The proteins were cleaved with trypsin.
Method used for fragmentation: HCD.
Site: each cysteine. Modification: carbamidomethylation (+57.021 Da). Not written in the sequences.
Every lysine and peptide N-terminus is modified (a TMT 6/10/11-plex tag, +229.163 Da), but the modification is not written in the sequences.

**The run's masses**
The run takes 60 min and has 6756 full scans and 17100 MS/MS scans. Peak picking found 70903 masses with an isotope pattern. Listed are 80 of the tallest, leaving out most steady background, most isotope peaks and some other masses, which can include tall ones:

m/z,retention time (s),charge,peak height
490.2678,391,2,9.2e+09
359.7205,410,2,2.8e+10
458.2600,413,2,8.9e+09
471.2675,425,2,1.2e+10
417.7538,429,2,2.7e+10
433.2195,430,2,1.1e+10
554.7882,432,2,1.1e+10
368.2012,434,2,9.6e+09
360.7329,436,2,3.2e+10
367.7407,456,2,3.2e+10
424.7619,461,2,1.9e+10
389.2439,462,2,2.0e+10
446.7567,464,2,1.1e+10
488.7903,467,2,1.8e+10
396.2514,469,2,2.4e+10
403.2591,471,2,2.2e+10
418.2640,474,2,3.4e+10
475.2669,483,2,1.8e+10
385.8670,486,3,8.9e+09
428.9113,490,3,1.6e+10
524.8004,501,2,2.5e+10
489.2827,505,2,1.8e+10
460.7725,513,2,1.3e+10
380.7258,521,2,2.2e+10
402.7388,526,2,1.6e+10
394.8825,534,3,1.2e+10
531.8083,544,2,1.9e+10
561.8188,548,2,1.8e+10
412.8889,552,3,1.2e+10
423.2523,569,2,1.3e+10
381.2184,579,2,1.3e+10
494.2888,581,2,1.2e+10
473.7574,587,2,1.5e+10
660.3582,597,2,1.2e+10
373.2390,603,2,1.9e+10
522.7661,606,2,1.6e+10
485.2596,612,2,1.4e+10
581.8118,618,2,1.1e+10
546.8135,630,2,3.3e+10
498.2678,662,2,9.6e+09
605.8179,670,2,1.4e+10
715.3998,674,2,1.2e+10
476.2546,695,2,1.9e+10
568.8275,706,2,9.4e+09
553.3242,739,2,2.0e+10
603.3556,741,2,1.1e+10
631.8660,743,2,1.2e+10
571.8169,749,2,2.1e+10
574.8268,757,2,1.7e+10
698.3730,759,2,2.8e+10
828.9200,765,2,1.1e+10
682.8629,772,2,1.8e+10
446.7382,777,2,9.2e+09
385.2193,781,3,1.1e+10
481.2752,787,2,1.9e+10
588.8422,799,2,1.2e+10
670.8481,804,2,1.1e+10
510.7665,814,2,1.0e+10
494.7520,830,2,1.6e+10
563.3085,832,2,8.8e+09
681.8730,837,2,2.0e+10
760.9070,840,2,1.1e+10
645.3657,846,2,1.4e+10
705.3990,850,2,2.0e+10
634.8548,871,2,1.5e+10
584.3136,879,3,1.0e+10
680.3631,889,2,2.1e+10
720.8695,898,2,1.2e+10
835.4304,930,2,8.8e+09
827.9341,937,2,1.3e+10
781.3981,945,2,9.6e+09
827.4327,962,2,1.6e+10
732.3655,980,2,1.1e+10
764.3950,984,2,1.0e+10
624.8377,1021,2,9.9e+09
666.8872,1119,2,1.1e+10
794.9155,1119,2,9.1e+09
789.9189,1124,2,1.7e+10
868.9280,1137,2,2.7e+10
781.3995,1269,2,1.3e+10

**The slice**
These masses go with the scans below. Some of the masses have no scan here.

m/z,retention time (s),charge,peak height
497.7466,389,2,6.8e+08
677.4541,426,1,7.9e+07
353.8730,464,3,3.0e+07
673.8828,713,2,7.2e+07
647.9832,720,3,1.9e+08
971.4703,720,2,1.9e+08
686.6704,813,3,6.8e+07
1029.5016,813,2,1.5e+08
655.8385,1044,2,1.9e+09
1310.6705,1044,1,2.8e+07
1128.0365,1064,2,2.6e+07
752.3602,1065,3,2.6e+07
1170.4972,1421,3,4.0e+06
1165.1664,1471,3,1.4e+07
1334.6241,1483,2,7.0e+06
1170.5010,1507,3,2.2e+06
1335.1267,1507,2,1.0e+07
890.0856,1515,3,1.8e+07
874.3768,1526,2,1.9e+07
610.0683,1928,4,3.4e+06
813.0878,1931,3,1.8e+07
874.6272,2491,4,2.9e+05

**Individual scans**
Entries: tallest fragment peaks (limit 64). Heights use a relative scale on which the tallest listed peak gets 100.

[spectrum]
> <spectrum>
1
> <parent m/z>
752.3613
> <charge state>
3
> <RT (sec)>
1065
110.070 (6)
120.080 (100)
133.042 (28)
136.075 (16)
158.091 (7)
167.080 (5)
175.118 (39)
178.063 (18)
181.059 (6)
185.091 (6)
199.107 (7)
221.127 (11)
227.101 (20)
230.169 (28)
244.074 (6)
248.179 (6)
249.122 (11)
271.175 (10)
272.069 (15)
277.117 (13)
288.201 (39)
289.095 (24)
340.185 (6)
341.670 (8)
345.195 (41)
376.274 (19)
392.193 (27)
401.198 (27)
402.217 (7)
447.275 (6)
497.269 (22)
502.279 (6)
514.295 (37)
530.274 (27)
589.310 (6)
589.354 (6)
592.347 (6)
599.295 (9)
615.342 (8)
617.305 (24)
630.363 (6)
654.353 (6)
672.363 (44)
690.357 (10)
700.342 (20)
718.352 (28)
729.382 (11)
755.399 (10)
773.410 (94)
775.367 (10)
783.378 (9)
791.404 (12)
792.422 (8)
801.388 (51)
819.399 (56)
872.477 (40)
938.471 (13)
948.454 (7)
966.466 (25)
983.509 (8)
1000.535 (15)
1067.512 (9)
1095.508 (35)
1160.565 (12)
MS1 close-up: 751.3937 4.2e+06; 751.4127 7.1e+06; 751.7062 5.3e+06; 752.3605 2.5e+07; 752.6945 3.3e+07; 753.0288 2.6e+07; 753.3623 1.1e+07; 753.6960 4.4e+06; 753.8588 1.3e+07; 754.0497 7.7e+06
Possible identities:
* N[Deamidated]GQSTTFECQVTGTPEIR, 99%
Fragment ions: {"Imm-F": 120.080, "Imm-C(cam)": 133.042, "y1-NH3": 158.091, "y1": 175.118, "internal TP": 199.107, "internal TF-CO": 221.127, "internal PE": 227.101, "cleaved tag": 230.169, "internal TF": 249.122, "y2-NH3": 271.175, "internal FE": 277.117, "y2": 288.201, "internal CQ": 289.095, "internal PEI": 340.185, "b1": 345.195, "b2": 402.217, "y4-NH3": 497.269, "a3": 502.279, "y4": 514.295, "b3": 530.274, "a4": 589.310, "b4-H2O": 599.295, "y5": 615.342, "b4": 617.305, "y6-H2O": 654.353, "y6": 672.363, "a5": 690.357, "b5-H2O": 700.342, "b5": 718.352, "y7-H2O": 755.399, "y7": 773.410, "a6": 791.404, "b6-H2O": 801.388, "b6": 819.399, "y8": 872.477, "a7": 938.471, "b7-H2O": 948.454, "b7": 966.466, "y9-NH3": 983.509, "y9": 1000.535, "a8": 1067.512, "b8": 1095.508, "y10": 1160.565}

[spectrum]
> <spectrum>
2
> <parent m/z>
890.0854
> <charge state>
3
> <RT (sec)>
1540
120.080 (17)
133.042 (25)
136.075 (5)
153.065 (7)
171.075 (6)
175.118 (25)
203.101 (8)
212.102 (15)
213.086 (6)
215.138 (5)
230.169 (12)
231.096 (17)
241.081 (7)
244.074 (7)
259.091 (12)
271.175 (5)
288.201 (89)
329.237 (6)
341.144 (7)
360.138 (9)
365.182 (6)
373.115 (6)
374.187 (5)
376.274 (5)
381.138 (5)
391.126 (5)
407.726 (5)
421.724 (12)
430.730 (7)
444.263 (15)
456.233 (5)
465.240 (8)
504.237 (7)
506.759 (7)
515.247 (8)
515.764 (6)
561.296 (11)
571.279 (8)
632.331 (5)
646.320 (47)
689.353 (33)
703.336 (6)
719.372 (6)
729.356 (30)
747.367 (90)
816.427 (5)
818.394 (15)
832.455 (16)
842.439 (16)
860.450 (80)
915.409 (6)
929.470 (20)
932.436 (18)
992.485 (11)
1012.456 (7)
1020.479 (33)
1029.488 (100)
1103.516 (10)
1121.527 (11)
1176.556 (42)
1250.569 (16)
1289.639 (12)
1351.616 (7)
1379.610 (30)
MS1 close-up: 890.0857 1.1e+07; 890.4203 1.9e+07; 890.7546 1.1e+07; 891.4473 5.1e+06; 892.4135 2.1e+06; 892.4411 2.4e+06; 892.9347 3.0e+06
Possible identities:
* VDSDTLCTEEIFPNEGAGTDLR, 99%
Fragment ions: {"Imm-F": 120.080, "Imm-C(cam)": 133.042, "y1": 175.118, "internal TE-CO": 203.101, "internal PN": 212.102, "internal TE-H2O": 213.086, "internal TL": 215.138, "cleaved tag": 230.169, "internal TE": 231.096, "internal EE-H2O": 241.081, "internal EE": 259.091, "y2-NH3": 271.175, "y2": 288.201, "b1": 329.237, "internal PNE": 341.144, "internal TEE": 360.138, "internal CTE-H2O": 373.115, "internal CTE": 391.126, "b2": 444.263, "y10++": 515.247, "y5": 561.296, "y6": 632.331, "b4": 646.320, "y7": 689.353, "a5": 719.372, "b5-H2O": 729.356, "b5": 747.367, "y8": 818.394, "a6": 832.455, "b6-H2O": 842.439, "b6": 860.450, "y9-NH3": 915.409, "y9": 932.436, "a7": 992.485, "y10-NH3": 1012.456, "b7": 1020.479, "y10": 1029.488, "b8-H2O": 1103.516, "b8": 1121.527, "y11": 1176.556, "b9": 1250.569, "y12": 1289.639, "a10": 1351.616, "b10": 1379.610}

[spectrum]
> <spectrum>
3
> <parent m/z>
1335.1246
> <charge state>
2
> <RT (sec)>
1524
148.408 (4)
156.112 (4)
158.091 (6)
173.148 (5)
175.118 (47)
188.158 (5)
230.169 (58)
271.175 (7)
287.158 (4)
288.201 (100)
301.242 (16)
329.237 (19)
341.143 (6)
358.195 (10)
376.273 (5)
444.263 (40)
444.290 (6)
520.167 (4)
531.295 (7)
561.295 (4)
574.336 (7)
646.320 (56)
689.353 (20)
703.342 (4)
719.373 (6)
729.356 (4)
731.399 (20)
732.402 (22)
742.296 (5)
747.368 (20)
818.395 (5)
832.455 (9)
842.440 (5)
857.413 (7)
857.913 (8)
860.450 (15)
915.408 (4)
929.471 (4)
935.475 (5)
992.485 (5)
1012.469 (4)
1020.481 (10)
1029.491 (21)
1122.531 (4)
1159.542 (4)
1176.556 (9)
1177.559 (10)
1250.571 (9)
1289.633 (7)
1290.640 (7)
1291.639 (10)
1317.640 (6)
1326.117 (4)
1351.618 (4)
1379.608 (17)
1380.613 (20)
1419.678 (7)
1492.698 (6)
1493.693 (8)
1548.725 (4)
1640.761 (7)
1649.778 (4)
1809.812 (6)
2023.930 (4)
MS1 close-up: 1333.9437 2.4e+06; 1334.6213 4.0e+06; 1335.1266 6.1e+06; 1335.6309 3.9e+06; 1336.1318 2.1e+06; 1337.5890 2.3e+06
Possible identities:
* VDSDTLCTEEIFPNEGAGTDLR at M+1, 99%
Fragment ions: {"y1-NH3": 158.091, "y1": 175.118, "cleaved tag": 230.169, "y2-NH3": 271.175, "y2": 288.201, "a1": 301.242, "b1": 329.237, "internal PNE": 341.143, "b2": 444.263, "internal CTEE": 520.167, "b3": 531.295, "y5": 561.295, "b4": 646.320, "y7": 689.353, "a5": 719.373, "b5-H2O": 729.356, "b5": 747.368, "y8": 818.395, "a6": 832.455, "b6-H2O": 842.440, "b6": 860.450, "y9-NH3": 915.408, "a7": 992.485, "y10-NH3": 1012.469, "b7": 1020.481, "y10": 1029.491, "y11": 1176.556, "y11 M+1": 1177.559, "b9": 1250.571, "y12": 1289.633, "y12 M+1": 1290.640, "y12 M+2": 1291.639, "prec-NH3++": 1326.117, "a10": 1351.618, "b10": 1379.608, "b10 M+1": 1380.613, "b11": 1492.698, "b11 M+1": 1493.693}

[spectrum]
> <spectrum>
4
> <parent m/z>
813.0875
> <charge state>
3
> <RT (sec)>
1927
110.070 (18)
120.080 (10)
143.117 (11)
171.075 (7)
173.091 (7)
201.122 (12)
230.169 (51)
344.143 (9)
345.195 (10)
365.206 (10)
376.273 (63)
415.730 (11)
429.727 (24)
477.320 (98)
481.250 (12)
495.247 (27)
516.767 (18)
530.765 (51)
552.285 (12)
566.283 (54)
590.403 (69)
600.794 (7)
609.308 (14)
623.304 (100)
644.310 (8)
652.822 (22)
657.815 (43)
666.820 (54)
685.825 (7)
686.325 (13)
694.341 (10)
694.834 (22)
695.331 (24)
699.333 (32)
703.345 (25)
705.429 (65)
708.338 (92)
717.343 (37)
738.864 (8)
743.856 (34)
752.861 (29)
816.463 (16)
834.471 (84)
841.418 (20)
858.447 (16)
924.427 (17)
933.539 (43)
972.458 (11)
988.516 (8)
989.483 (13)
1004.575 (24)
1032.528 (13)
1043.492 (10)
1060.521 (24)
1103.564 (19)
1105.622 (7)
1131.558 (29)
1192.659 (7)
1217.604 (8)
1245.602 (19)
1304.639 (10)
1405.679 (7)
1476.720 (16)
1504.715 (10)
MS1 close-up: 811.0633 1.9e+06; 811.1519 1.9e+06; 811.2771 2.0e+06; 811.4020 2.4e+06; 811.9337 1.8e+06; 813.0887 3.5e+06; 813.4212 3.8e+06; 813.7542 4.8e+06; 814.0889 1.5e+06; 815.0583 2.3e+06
Possible identities:
* DRVEEMAANSTAVEDITK, 99%
Fragment ions: {"internal TA": 173.091, "cleaved tag": 230.169, "internal VED": 344.143, "b1": 345.195, "b4++": 365.206, "y1": 376.273, "b5++": 429.727, "y2": 477.320, "b6++": 495.247, "b7++": 530.765, "b8++": 566.283, "y3": 590.403, "b9++": 623.304, "b10-H2O++": 657.815, "b10++": 666.820, "y4": 705.429, "b11-H2O++": 708.338, "b11++": 717.343, "b12-H2O++": 743.856, "b12++": 752.861, "y5-H2O": 816.463, "y5": 834.471, "b5-NH3": 841.418, "b5": 858.447, "b15++": 924.427, "y6": 933.539, "b6-NH3": 972.458, "b6": 989.483, "y7": 1004.575, "a7": 1032.528, "b7-NH3": 1043.492, "b7": 1060.521, "a8": 1103.564, "y8": 1105.622, "b8": 1131.558, "y9": 1192.659, "a9": 1217.604, "b9": 1245.602, "a12": 1476.720, "b12": 1504.715}

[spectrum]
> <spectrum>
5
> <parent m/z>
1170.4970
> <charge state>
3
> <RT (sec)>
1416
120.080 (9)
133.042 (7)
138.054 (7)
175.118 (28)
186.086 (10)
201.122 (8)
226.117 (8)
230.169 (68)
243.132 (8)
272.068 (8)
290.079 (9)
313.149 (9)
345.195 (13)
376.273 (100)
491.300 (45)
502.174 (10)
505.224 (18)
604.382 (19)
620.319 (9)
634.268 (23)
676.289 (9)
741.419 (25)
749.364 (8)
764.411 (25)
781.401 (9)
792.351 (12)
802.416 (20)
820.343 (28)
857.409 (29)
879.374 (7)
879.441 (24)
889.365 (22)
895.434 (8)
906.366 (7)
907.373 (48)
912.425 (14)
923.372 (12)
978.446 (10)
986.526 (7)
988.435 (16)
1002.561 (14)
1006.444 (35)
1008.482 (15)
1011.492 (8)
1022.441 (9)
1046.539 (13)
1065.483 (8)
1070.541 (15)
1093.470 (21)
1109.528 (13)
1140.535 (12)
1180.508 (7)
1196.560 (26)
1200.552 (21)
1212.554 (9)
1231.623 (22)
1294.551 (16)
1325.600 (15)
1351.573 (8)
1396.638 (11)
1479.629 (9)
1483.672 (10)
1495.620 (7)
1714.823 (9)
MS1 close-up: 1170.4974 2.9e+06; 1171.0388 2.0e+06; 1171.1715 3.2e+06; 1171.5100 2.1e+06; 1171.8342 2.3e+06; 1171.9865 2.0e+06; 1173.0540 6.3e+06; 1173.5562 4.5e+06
Possible identities: none found

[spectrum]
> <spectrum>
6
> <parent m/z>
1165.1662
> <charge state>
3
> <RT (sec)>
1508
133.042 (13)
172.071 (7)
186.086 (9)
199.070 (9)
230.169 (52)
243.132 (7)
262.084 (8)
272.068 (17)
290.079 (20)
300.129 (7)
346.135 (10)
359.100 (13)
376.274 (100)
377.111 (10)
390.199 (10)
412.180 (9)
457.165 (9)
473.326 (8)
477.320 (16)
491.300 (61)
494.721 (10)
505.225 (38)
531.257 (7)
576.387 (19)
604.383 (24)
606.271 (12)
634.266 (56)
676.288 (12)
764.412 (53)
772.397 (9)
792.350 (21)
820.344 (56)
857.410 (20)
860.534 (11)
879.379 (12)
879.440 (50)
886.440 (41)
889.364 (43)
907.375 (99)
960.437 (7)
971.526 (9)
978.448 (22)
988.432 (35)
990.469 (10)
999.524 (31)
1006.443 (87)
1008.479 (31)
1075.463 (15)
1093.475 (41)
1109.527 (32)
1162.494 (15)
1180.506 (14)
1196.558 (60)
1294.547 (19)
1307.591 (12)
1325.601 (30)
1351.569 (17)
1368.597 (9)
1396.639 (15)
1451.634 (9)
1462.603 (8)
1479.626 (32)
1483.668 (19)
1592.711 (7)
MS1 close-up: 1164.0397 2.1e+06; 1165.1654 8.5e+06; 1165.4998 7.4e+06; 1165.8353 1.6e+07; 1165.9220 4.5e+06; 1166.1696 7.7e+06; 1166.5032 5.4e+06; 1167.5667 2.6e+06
Possible identities:
* CDEWSVSSNGQIECESAESTEDCIDK, 99%
Fragment ions: {"Imm-C(cam)": 133.042, "internal NG": 172.071, "internal GQ": 186.086, "cleaved tag": 230.169, "internal IE": 243.132, "internal EC-CO": 262.084, "internal EC-H2O": 272.068, "internal EC": 290.079, "internal NGQ": 300.129, "internal SSNG": 346.135, "internal CES-H2O": 359.100, "y1": 376.274, "internal CES": 377.111, "b1": 390.199, "y2": 491.300, "b2": 505.225, "y3": 604.383, "a3": 606.271, "b3": 634.266, "y4": 764.412, "a4": 792.350, "b4": 820.344, "a5": 879.379, "y5": 879.440, "b5-H2O": 889.364, "b5": 907.375, "a6": 978.448, "b6-H2O": 988.432, "y6-H2O": 990.469, "b6": 1006.443, "y6": 1008.479, "b7-H2O": 1075.463, "b7": 1093.475, "y7": 1109.527, "b8-H2O": 1162.494, "b8": 1180.506, "y8": 1196.558, "b9": 1294.547, "y9-H2O": 1307.591, "y9": 1325.601, "b10": 1351.569, "y10": 1396.639, "a11": 1451.634, "b11-NH3": 1462.603, "b11": 1479.626, "y11": 1483.668, "b12": 1592.711}

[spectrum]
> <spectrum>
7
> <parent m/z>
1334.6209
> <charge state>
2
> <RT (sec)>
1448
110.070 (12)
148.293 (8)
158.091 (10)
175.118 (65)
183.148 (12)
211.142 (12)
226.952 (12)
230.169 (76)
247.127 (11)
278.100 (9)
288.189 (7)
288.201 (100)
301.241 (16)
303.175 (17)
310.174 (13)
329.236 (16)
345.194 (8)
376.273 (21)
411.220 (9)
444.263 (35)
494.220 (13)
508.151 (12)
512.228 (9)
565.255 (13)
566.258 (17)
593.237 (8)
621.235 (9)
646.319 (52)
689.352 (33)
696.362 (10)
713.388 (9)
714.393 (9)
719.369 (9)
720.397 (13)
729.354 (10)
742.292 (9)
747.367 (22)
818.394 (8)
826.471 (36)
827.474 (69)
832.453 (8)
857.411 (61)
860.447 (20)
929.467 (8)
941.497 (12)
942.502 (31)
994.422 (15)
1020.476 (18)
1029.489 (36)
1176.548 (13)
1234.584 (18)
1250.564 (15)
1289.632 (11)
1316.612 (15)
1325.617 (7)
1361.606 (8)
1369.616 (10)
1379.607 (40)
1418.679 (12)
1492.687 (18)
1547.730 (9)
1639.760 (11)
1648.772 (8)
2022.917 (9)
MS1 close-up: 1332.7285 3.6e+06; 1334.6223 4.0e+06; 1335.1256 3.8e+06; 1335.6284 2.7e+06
Same neutral mass as scan 2, at another charge, but 2 min earlier. Shared peaks include that scan's b10, y1, y2, y7, y8, y10, y11 and y12.
Possible identities:
* VDSDTLCTEEIFPNEGAGTDLR, 99%
Fragment ions: {"y1-NH3": 158.091, "y1": 175.118, "cleaved tag": 230.169, "y2": 288.201, "a1": 301.241, "b1": 329.236, "b2": 444.263, "b4": 646.319, "y7": 689.352, "a5": 719.369, "b5-H2O": 729.354, "b5": 747.367, "y8": 818.394, "a6": 832.453, "b6": 860.447, "b7": 1020.476, "y10": 1029.489, "y11": 1176.548, "b9": 1250.564, "y12": 1289.632, "prec-H2O++": 1325.617, "b10-H2O": 1361.606, "b10": 1379.607, "y13": 1418.679, "b11": 1492.687, "y14": 1547.730, "b12": 1639.760, "y15": 1648.772, "y18": 2022.917}

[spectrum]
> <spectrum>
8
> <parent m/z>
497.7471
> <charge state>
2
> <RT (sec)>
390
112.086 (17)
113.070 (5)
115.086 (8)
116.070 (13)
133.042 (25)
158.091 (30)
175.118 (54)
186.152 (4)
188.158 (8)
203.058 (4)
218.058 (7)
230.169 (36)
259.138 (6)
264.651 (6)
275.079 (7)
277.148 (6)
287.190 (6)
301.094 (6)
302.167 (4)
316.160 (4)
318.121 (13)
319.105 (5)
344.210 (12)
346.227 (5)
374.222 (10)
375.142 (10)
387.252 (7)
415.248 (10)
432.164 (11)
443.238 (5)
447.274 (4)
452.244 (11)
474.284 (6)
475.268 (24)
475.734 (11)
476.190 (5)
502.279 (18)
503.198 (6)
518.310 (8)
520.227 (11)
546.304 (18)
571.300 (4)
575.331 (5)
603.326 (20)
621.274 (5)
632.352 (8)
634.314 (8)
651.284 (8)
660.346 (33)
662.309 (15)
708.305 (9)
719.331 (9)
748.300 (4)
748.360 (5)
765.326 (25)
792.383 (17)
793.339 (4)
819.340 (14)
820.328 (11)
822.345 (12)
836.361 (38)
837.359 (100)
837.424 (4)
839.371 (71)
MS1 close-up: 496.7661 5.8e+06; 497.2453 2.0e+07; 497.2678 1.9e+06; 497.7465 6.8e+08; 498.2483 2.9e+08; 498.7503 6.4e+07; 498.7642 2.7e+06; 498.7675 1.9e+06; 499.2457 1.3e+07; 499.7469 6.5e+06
Possible identities:
* GSTAGGCR, 99%
Fragment ions: {"Imm-R-NH3": 112.086, "Imm-C(cam)": 133.042, "y1-NH3": 158.091, "y1": 175.118, "cleaved tag": 230.169, "internal GGC": 275.079, "b1": 287.190, "y2-NH3": 318.121, "a2": 346.227, "b2": 374.222, "y3-NH3": 375.142, "y4-NH3": 432.164, "a3": 447.274, "b3": 475.268, "y5-NH3": 503.198, "a4": 518.310, "y5": 520.227, "b4": 546.304, "a5": 575.331, "b5": 603.326, "y6": 621.274, "a6": 632.352, "b6": 660.346, "y7": 708.305}

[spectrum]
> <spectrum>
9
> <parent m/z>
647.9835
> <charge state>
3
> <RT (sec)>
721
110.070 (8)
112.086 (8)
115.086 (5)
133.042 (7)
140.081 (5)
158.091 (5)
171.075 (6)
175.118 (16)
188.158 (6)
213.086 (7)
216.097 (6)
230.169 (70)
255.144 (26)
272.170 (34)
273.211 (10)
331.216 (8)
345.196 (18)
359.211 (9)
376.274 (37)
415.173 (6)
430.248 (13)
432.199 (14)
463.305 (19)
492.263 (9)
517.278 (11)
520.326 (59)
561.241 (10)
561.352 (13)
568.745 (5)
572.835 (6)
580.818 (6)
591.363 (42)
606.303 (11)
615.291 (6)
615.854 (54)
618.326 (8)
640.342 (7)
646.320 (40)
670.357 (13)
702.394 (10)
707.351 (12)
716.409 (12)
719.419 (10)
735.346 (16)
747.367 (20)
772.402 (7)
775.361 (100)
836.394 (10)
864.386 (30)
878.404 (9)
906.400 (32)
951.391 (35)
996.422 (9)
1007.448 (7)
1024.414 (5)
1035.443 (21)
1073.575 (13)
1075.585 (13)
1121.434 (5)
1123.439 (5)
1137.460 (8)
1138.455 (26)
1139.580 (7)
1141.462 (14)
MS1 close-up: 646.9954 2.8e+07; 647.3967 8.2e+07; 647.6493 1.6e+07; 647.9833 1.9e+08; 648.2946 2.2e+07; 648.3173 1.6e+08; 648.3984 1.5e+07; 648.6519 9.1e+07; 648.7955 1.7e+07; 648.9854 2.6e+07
Possible identities:
* AESEEMETSQAGSK, 99%
Fragment ions: {"internal AGS": 216.097, "cleaved tag": 230.169, "a1": 273.211, "y1": 376.274, "b2": 430.248, "y2": 463.305, "b3": 517.278, "y3": 520.326, "y4": 591.363, "a4": 618.326, "b4": 646.320, "y5-NH3": 702.394, "y5": 719.419, "a5": 747.367, "b5": 775.361, "a6": 878.404, "b6": 906.400, "a7": 1007.448, "b7": 1035.443}

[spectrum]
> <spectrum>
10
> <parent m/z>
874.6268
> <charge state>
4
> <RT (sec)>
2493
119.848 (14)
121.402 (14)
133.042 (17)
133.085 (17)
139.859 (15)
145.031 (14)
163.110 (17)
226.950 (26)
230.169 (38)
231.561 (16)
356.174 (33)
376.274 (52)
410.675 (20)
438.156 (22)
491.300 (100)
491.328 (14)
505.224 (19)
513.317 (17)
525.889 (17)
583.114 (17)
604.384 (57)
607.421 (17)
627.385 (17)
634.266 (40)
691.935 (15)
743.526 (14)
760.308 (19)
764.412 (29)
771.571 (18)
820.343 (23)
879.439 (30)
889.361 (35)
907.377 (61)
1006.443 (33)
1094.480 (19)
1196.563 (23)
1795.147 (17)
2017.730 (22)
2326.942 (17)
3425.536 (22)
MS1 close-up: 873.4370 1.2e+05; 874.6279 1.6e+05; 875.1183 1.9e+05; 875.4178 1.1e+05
Possible identities:
* CDEWSVSSNGQIECESAESTEDCIDK at M+2, 65%
* CDEWSVSSN[Deamidated]GQIECESAESTEDCIDK at M+1, 20%
A deamidated peptide is hard to tell from a heavier isotope of the unmodified one.
Fragment ions for the leading candidate: {"Imm-C(cam)": 133.042, "cleaved tag": 230.169, "y1": 376.274, "y2": 491.300, "b2": 505.224, "y3": 604.384, "b3": 634.266, "y4": 764.412, "b4": 820.343, "y5": 879.439, "b5-H2O": 889.361, "b5": 907.377, "b6": 1006.443, "y8": 1196.563}

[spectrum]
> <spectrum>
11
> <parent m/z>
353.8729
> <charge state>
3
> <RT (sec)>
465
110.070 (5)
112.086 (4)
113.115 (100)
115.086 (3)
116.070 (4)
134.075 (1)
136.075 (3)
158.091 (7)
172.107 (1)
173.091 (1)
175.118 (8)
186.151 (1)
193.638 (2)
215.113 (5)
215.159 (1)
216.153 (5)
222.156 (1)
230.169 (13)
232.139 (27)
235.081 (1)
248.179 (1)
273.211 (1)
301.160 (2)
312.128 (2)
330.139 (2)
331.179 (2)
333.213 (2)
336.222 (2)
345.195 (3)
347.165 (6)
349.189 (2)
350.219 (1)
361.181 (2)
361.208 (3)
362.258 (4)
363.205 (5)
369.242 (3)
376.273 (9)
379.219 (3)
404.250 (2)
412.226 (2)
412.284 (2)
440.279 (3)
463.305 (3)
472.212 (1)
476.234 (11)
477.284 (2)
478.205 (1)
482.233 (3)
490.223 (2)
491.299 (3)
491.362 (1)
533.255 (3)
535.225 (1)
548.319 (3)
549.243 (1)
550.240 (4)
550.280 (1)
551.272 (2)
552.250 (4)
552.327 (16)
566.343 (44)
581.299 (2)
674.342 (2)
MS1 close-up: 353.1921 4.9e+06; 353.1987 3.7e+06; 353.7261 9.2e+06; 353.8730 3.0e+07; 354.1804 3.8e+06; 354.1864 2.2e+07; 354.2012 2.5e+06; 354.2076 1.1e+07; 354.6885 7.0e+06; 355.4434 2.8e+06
Possible identities:
* RALEEGR, 95%
Fragment ions: {"Imm-R-NH3": 112.086, "y1-NH3": 158.091, "y1": 175.118, "b1++": 193.638, "y2-NH3": 215.113, "cleaved tag": 230.169, "y2": 232.139, "b4++": 350.219, "y3": 361.181, "b2-NH3": 440.279, "y4-H2O": 472.212, "y4": 490.223, "y6": 674.342}

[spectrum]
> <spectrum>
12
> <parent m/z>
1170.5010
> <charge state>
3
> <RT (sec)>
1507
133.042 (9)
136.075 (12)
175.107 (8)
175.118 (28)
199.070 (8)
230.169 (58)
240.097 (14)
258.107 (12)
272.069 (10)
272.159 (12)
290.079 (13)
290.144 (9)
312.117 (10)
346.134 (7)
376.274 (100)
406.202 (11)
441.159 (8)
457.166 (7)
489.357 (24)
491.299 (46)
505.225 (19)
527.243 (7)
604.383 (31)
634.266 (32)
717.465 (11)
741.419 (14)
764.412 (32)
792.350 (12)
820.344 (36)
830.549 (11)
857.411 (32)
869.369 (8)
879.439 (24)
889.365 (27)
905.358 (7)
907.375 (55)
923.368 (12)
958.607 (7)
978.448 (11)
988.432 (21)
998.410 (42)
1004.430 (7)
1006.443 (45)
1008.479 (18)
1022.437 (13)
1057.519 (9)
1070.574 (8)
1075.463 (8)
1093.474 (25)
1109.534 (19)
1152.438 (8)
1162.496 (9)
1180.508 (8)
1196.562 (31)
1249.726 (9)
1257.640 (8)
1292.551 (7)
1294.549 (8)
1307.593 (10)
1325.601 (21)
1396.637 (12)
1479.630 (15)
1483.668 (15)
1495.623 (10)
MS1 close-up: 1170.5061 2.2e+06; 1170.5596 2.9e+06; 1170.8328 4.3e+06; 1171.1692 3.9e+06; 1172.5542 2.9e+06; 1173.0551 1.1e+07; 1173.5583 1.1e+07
Possible identities: no reliable match

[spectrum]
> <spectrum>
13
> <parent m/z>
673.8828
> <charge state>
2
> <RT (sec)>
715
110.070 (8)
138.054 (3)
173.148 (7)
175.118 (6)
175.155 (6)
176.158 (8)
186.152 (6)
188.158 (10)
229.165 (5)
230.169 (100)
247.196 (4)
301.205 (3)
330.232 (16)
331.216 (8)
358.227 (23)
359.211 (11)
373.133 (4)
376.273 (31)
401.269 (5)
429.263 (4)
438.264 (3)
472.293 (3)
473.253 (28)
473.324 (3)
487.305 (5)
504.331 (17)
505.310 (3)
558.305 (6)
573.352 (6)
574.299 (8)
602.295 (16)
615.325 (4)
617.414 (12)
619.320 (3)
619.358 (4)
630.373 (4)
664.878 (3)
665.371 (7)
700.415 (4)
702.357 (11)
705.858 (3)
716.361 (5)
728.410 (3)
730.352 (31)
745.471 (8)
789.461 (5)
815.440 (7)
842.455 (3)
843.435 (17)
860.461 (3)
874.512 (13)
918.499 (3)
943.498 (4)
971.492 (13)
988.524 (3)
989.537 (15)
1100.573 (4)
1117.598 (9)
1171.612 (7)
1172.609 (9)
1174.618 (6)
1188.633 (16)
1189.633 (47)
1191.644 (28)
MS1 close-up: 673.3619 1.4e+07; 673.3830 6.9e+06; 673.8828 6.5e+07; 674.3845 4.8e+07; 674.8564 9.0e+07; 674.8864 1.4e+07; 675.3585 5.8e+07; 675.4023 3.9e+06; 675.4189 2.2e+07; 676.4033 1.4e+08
Possible identities:
* QAEGLNEK, 95%
Fragment ions: {"cleaved tag": 230.169, "a1": 330.232, "b1": 358.227, "y1": 376.273, "a2": 401.269, "b2": 429.263, "y2-H2O": 487.305, "y2": 505.310, "b3": 558.305, "b4": 615.325, "y3": 619.358, "prec-H2O++": 664.878, "prec-NH3++": 665.371, "a5": 700.415, "b5": 728.410, "y5": 789.461, "b6": 842.455, "y6": 918.499, "a7": 943.498, "b7": 971.492, "y7": 989.537}
Probable co-eluting peptide: QDEQLQK [z=2] - b2 473.253, y2 504.331, b3 602.295, y3 617.414, b4 730.352, y4 745.471, b5 843.435, y5 874.512

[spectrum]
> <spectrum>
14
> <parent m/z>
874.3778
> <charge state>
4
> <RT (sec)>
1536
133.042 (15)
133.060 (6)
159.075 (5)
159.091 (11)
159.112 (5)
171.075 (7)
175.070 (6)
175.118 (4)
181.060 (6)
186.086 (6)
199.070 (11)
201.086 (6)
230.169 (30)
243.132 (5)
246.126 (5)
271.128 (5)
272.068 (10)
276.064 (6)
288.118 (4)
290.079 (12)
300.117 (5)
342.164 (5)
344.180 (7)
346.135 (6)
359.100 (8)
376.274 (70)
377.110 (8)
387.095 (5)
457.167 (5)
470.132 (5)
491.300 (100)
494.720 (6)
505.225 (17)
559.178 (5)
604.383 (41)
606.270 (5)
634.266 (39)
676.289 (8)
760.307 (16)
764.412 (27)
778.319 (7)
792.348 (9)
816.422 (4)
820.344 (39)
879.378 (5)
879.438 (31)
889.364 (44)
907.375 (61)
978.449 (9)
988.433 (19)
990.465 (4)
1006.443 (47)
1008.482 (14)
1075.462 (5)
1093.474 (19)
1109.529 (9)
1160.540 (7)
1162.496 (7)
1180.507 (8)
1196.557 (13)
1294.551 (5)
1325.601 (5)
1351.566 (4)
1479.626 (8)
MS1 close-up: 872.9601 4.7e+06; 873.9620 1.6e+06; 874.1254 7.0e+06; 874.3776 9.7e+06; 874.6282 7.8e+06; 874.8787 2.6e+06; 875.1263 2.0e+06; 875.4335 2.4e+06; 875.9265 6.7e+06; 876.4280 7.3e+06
Possible identities:
* CDEWSVSSNGQIECESAESTEDCIDK at M+1, 99%
Fragment ions: {"Imm-C(cam)": 133.042, "internal SA": 159.075, "Imm-W": 159.091, "internal SS": 175.070, "internal GQ": 186.086, "internal AE": 201.086, "cleaved tag": 230.169, "internal IE": 243.132, "internal EC-H2O": 272.068, "internal DC": 276.064, "internal ESA": 288.118, "internal EC": 290.079, "internal SSNG": 346.135, "internal CES-H2O": 359.100, "y1": 376.274, "internal CES": 377.110, "y2": 491.300, "b2": 505.225, "y3": 604.383, "a3": 606.270, "b3": 634.266, "y4": 764.412, "a4": 792.348, "b4": 820.344, "a5": 879.378, "y5": 879.438, "b5-H2O": 889.364, "b5": 907.375, "a6": 978.449, "b6-H2O": 988.433, "y6-H2O": 990.465, "b6": 1006.443, "y6": 1008.482, "b7-H2O": 1075.462, "b7": 1093.474, "y7": 1109.529, "b8-H2O": 1162.496, "b8": 1180.507, "y8": 1196.557, "b9": 1294.551, "y9": 1325.601, "b10": 1351.566, "b11": 1479.626}

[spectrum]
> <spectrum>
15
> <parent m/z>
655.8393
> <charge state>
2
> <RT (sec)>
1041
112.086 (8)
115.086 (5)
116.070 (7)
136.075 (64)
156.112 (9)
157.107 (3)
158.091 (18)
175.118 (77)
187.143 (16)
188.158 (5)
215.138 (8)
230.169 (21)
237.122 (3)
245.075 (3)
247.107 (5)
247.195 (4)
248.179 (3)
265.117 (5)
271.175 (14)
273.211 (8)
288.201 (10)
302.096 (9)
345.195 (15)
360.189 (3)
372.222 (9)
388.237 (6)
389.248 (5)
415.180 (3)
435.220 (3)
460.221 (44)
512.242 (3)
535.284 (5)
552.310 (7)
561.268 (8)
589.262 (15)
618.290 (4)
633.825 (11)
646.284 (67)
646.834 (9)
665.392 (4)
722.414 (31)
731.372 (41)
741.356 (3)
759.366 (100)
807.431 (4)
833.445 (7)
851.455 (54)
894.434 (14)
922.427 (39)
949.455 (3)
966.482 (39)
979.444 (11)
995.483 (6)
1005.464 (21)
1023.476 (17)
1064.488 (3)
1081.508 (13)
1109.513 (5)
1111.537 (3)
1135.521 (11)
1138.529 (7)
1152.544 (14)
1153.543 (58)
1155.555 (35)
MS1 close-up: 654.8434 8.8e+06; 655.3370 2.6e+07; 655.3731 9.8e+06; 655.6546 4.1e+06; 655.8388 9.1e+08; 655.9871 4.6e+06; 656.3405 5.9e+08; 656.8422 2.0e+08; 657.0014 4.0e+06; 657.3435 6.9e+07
Possible identities:
* DDEGLYTLR, 99%
Fragment ions: {"Imm-R-NH3": 112.086, "Imm-Y": 136.075, "y1-H2O": 157.107, "y1-NH3": 158.091, "y1": 175.118, "internal TL-CO": 187.143, "internal TL": 215.138, "cleaved tag": 230.169, "internal YT-CO": 237.122, "internal DE": 245.075, "internal YT-H2O": 247.107, "internal YT": 265.117, "y2-NH3": 271.175, "y2": 288.201, "internal DEG": 302.096, "b1": 345.195, "y3-NH3": 372.222, "y3": 389.248, "internal DEGL": 415.180, "internal GLYT": 435.220, "b2": 460.221, "y4-NH3": 535.284, "y4": 552.310, "a3": 561.268, "b3": 589.262, "a4": 618.290, "b4": 646.284, "prec-H2O++": 646.834, "y5": 665.392, "y6": 722.414, "a5": 731.372, "b5-H2O": 741.356, "b5": 759.366, "y7-H2O": 833.445, "y7": 851.455, "a6": 894.434, "b6": 922.427, "y8-NH3": 949.455, "y8": 966.482, "a7": 995.483, "b7-H2O": 1005.464, "b7": 1023.476}

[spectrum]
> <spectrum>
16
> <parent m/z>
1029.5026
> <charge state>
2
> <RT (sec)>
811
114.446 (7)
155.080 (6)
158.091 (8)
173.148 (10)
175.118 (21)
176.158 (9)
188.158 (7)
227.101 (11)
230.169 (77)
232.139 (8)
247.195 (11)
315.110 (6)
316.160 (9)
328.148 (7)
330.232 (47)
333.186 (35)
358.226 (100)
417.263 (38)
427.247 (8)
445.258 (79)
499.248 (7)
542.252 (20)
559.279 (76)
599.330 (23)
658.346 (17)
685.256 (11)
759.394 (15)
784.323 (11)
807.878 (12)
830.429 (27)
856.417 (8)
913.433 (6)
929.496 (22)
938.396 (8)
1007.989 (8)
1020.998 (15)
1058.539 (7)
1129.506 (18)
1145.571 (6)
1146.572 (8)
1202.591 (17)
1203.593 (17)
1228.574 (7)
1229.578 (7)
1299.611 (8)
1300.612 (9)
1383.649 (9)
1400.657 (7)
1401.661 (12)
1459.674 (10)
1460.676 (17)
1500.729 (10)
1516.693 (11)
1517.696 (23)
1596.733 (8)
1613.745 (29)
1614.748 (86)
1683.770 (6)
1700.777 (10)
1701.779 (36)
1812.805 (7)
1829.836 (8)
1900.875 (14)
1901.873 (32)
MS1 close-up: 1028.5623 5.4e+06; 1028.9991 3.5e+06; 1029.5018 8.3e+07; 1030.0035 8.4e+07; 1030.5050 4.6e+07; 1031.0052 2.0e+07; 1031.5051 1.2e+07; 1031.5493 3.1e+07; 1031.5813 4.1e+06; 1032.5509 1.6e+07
Possible identities:
* QSPGPCGSEVATVPETGR, 99%
Fragment ions: {"internal PG": 155.080, "y1-NH3": 158.091, "y1": 175.118, "internal PE": 227.101, "cleaved tag": 230.169, "y2": 232.139, "internal GPC": 315.110, "y3-NH3": 316.160, "internal PET": 328.148, "a1": 330.232, "y3": 333.186, "b1": 358.226, "a2": 417.263, "b2-H2O": 427.247, "b2": 445.258, "y5-NH3": 542.252, "y5": 559.279, "b4": 599.330, "y6": 658.346, "y7": 759.394, "y8": 830.429, "b6": 856.417, "b7": 913.433, "y9": 929.496, "prec-NH3++": 1020.998, "y10": 1058.539, "b9": 1129.506, "y11": 1145.571, "y11 M+1": 1146.572, "y12": 1202.591, "y12 M+1": 1203.593, "b10": 1228.574, "b10 M+1": 1229.578, "b11": 1299.611, "b11 M+1": 1300.612, "b12": 1400.657, "b12 M+1": 1401.661, "y14": 1459.674, "y14 M+1": 1460.676, "y15": 1516.693, "y16-NH3": 1596.733, "y16": 1613.745, "y17": 1700.777}

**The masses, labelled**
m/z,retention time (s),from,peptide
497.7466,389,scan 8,GSTAGGCR
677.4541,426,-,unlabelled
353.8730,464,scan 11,RALEEGR
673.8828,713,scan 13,QAEGLNEK
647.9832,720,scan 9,AESEEMETSQAGSK
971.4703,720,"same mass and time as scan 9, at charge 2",AESEEMETSQAGSK
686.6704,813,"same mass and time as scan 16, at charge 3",QSPGPCGSEVATVPETGR
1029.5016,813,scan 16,QSPGPCGSEVATVPETGR
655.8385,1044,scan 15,DDEGLYTLR
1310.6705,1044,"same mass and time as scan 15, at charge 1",DDEGLYTLR
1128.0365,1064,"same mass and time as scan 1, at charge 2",N[Deamidated]GQSTTFECQVTGTPEIR
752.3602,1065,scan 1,N[Deamidated]GQSTTFECQVTGTPEIR
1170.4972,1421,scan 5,unlabelled
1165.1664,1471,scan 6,CDEWSVSSNGQIECESAESTEDCIDK
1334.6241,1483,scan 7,VDSDTLCTEEIFPNEGAGTDLR
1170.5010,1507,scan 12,unlabelled
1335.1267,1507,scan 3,VDSDTLCTEEIFPNEGAGTDLR at M+1
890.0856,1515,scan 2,VDSDTLCTEEIFPNEGAGTDLR
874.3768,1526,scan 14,CDEWSVSSNGQIECESAESTEDCIDK at M+1
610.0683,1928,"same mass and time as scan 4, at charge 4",DRVEEMAANSTAVEDITK
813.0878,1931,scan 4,DRVEEMAANSTAVEDITK
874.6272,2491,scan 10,CDEWSVSSNGQIECESAESTEDCIDK at M+2 (uncertain)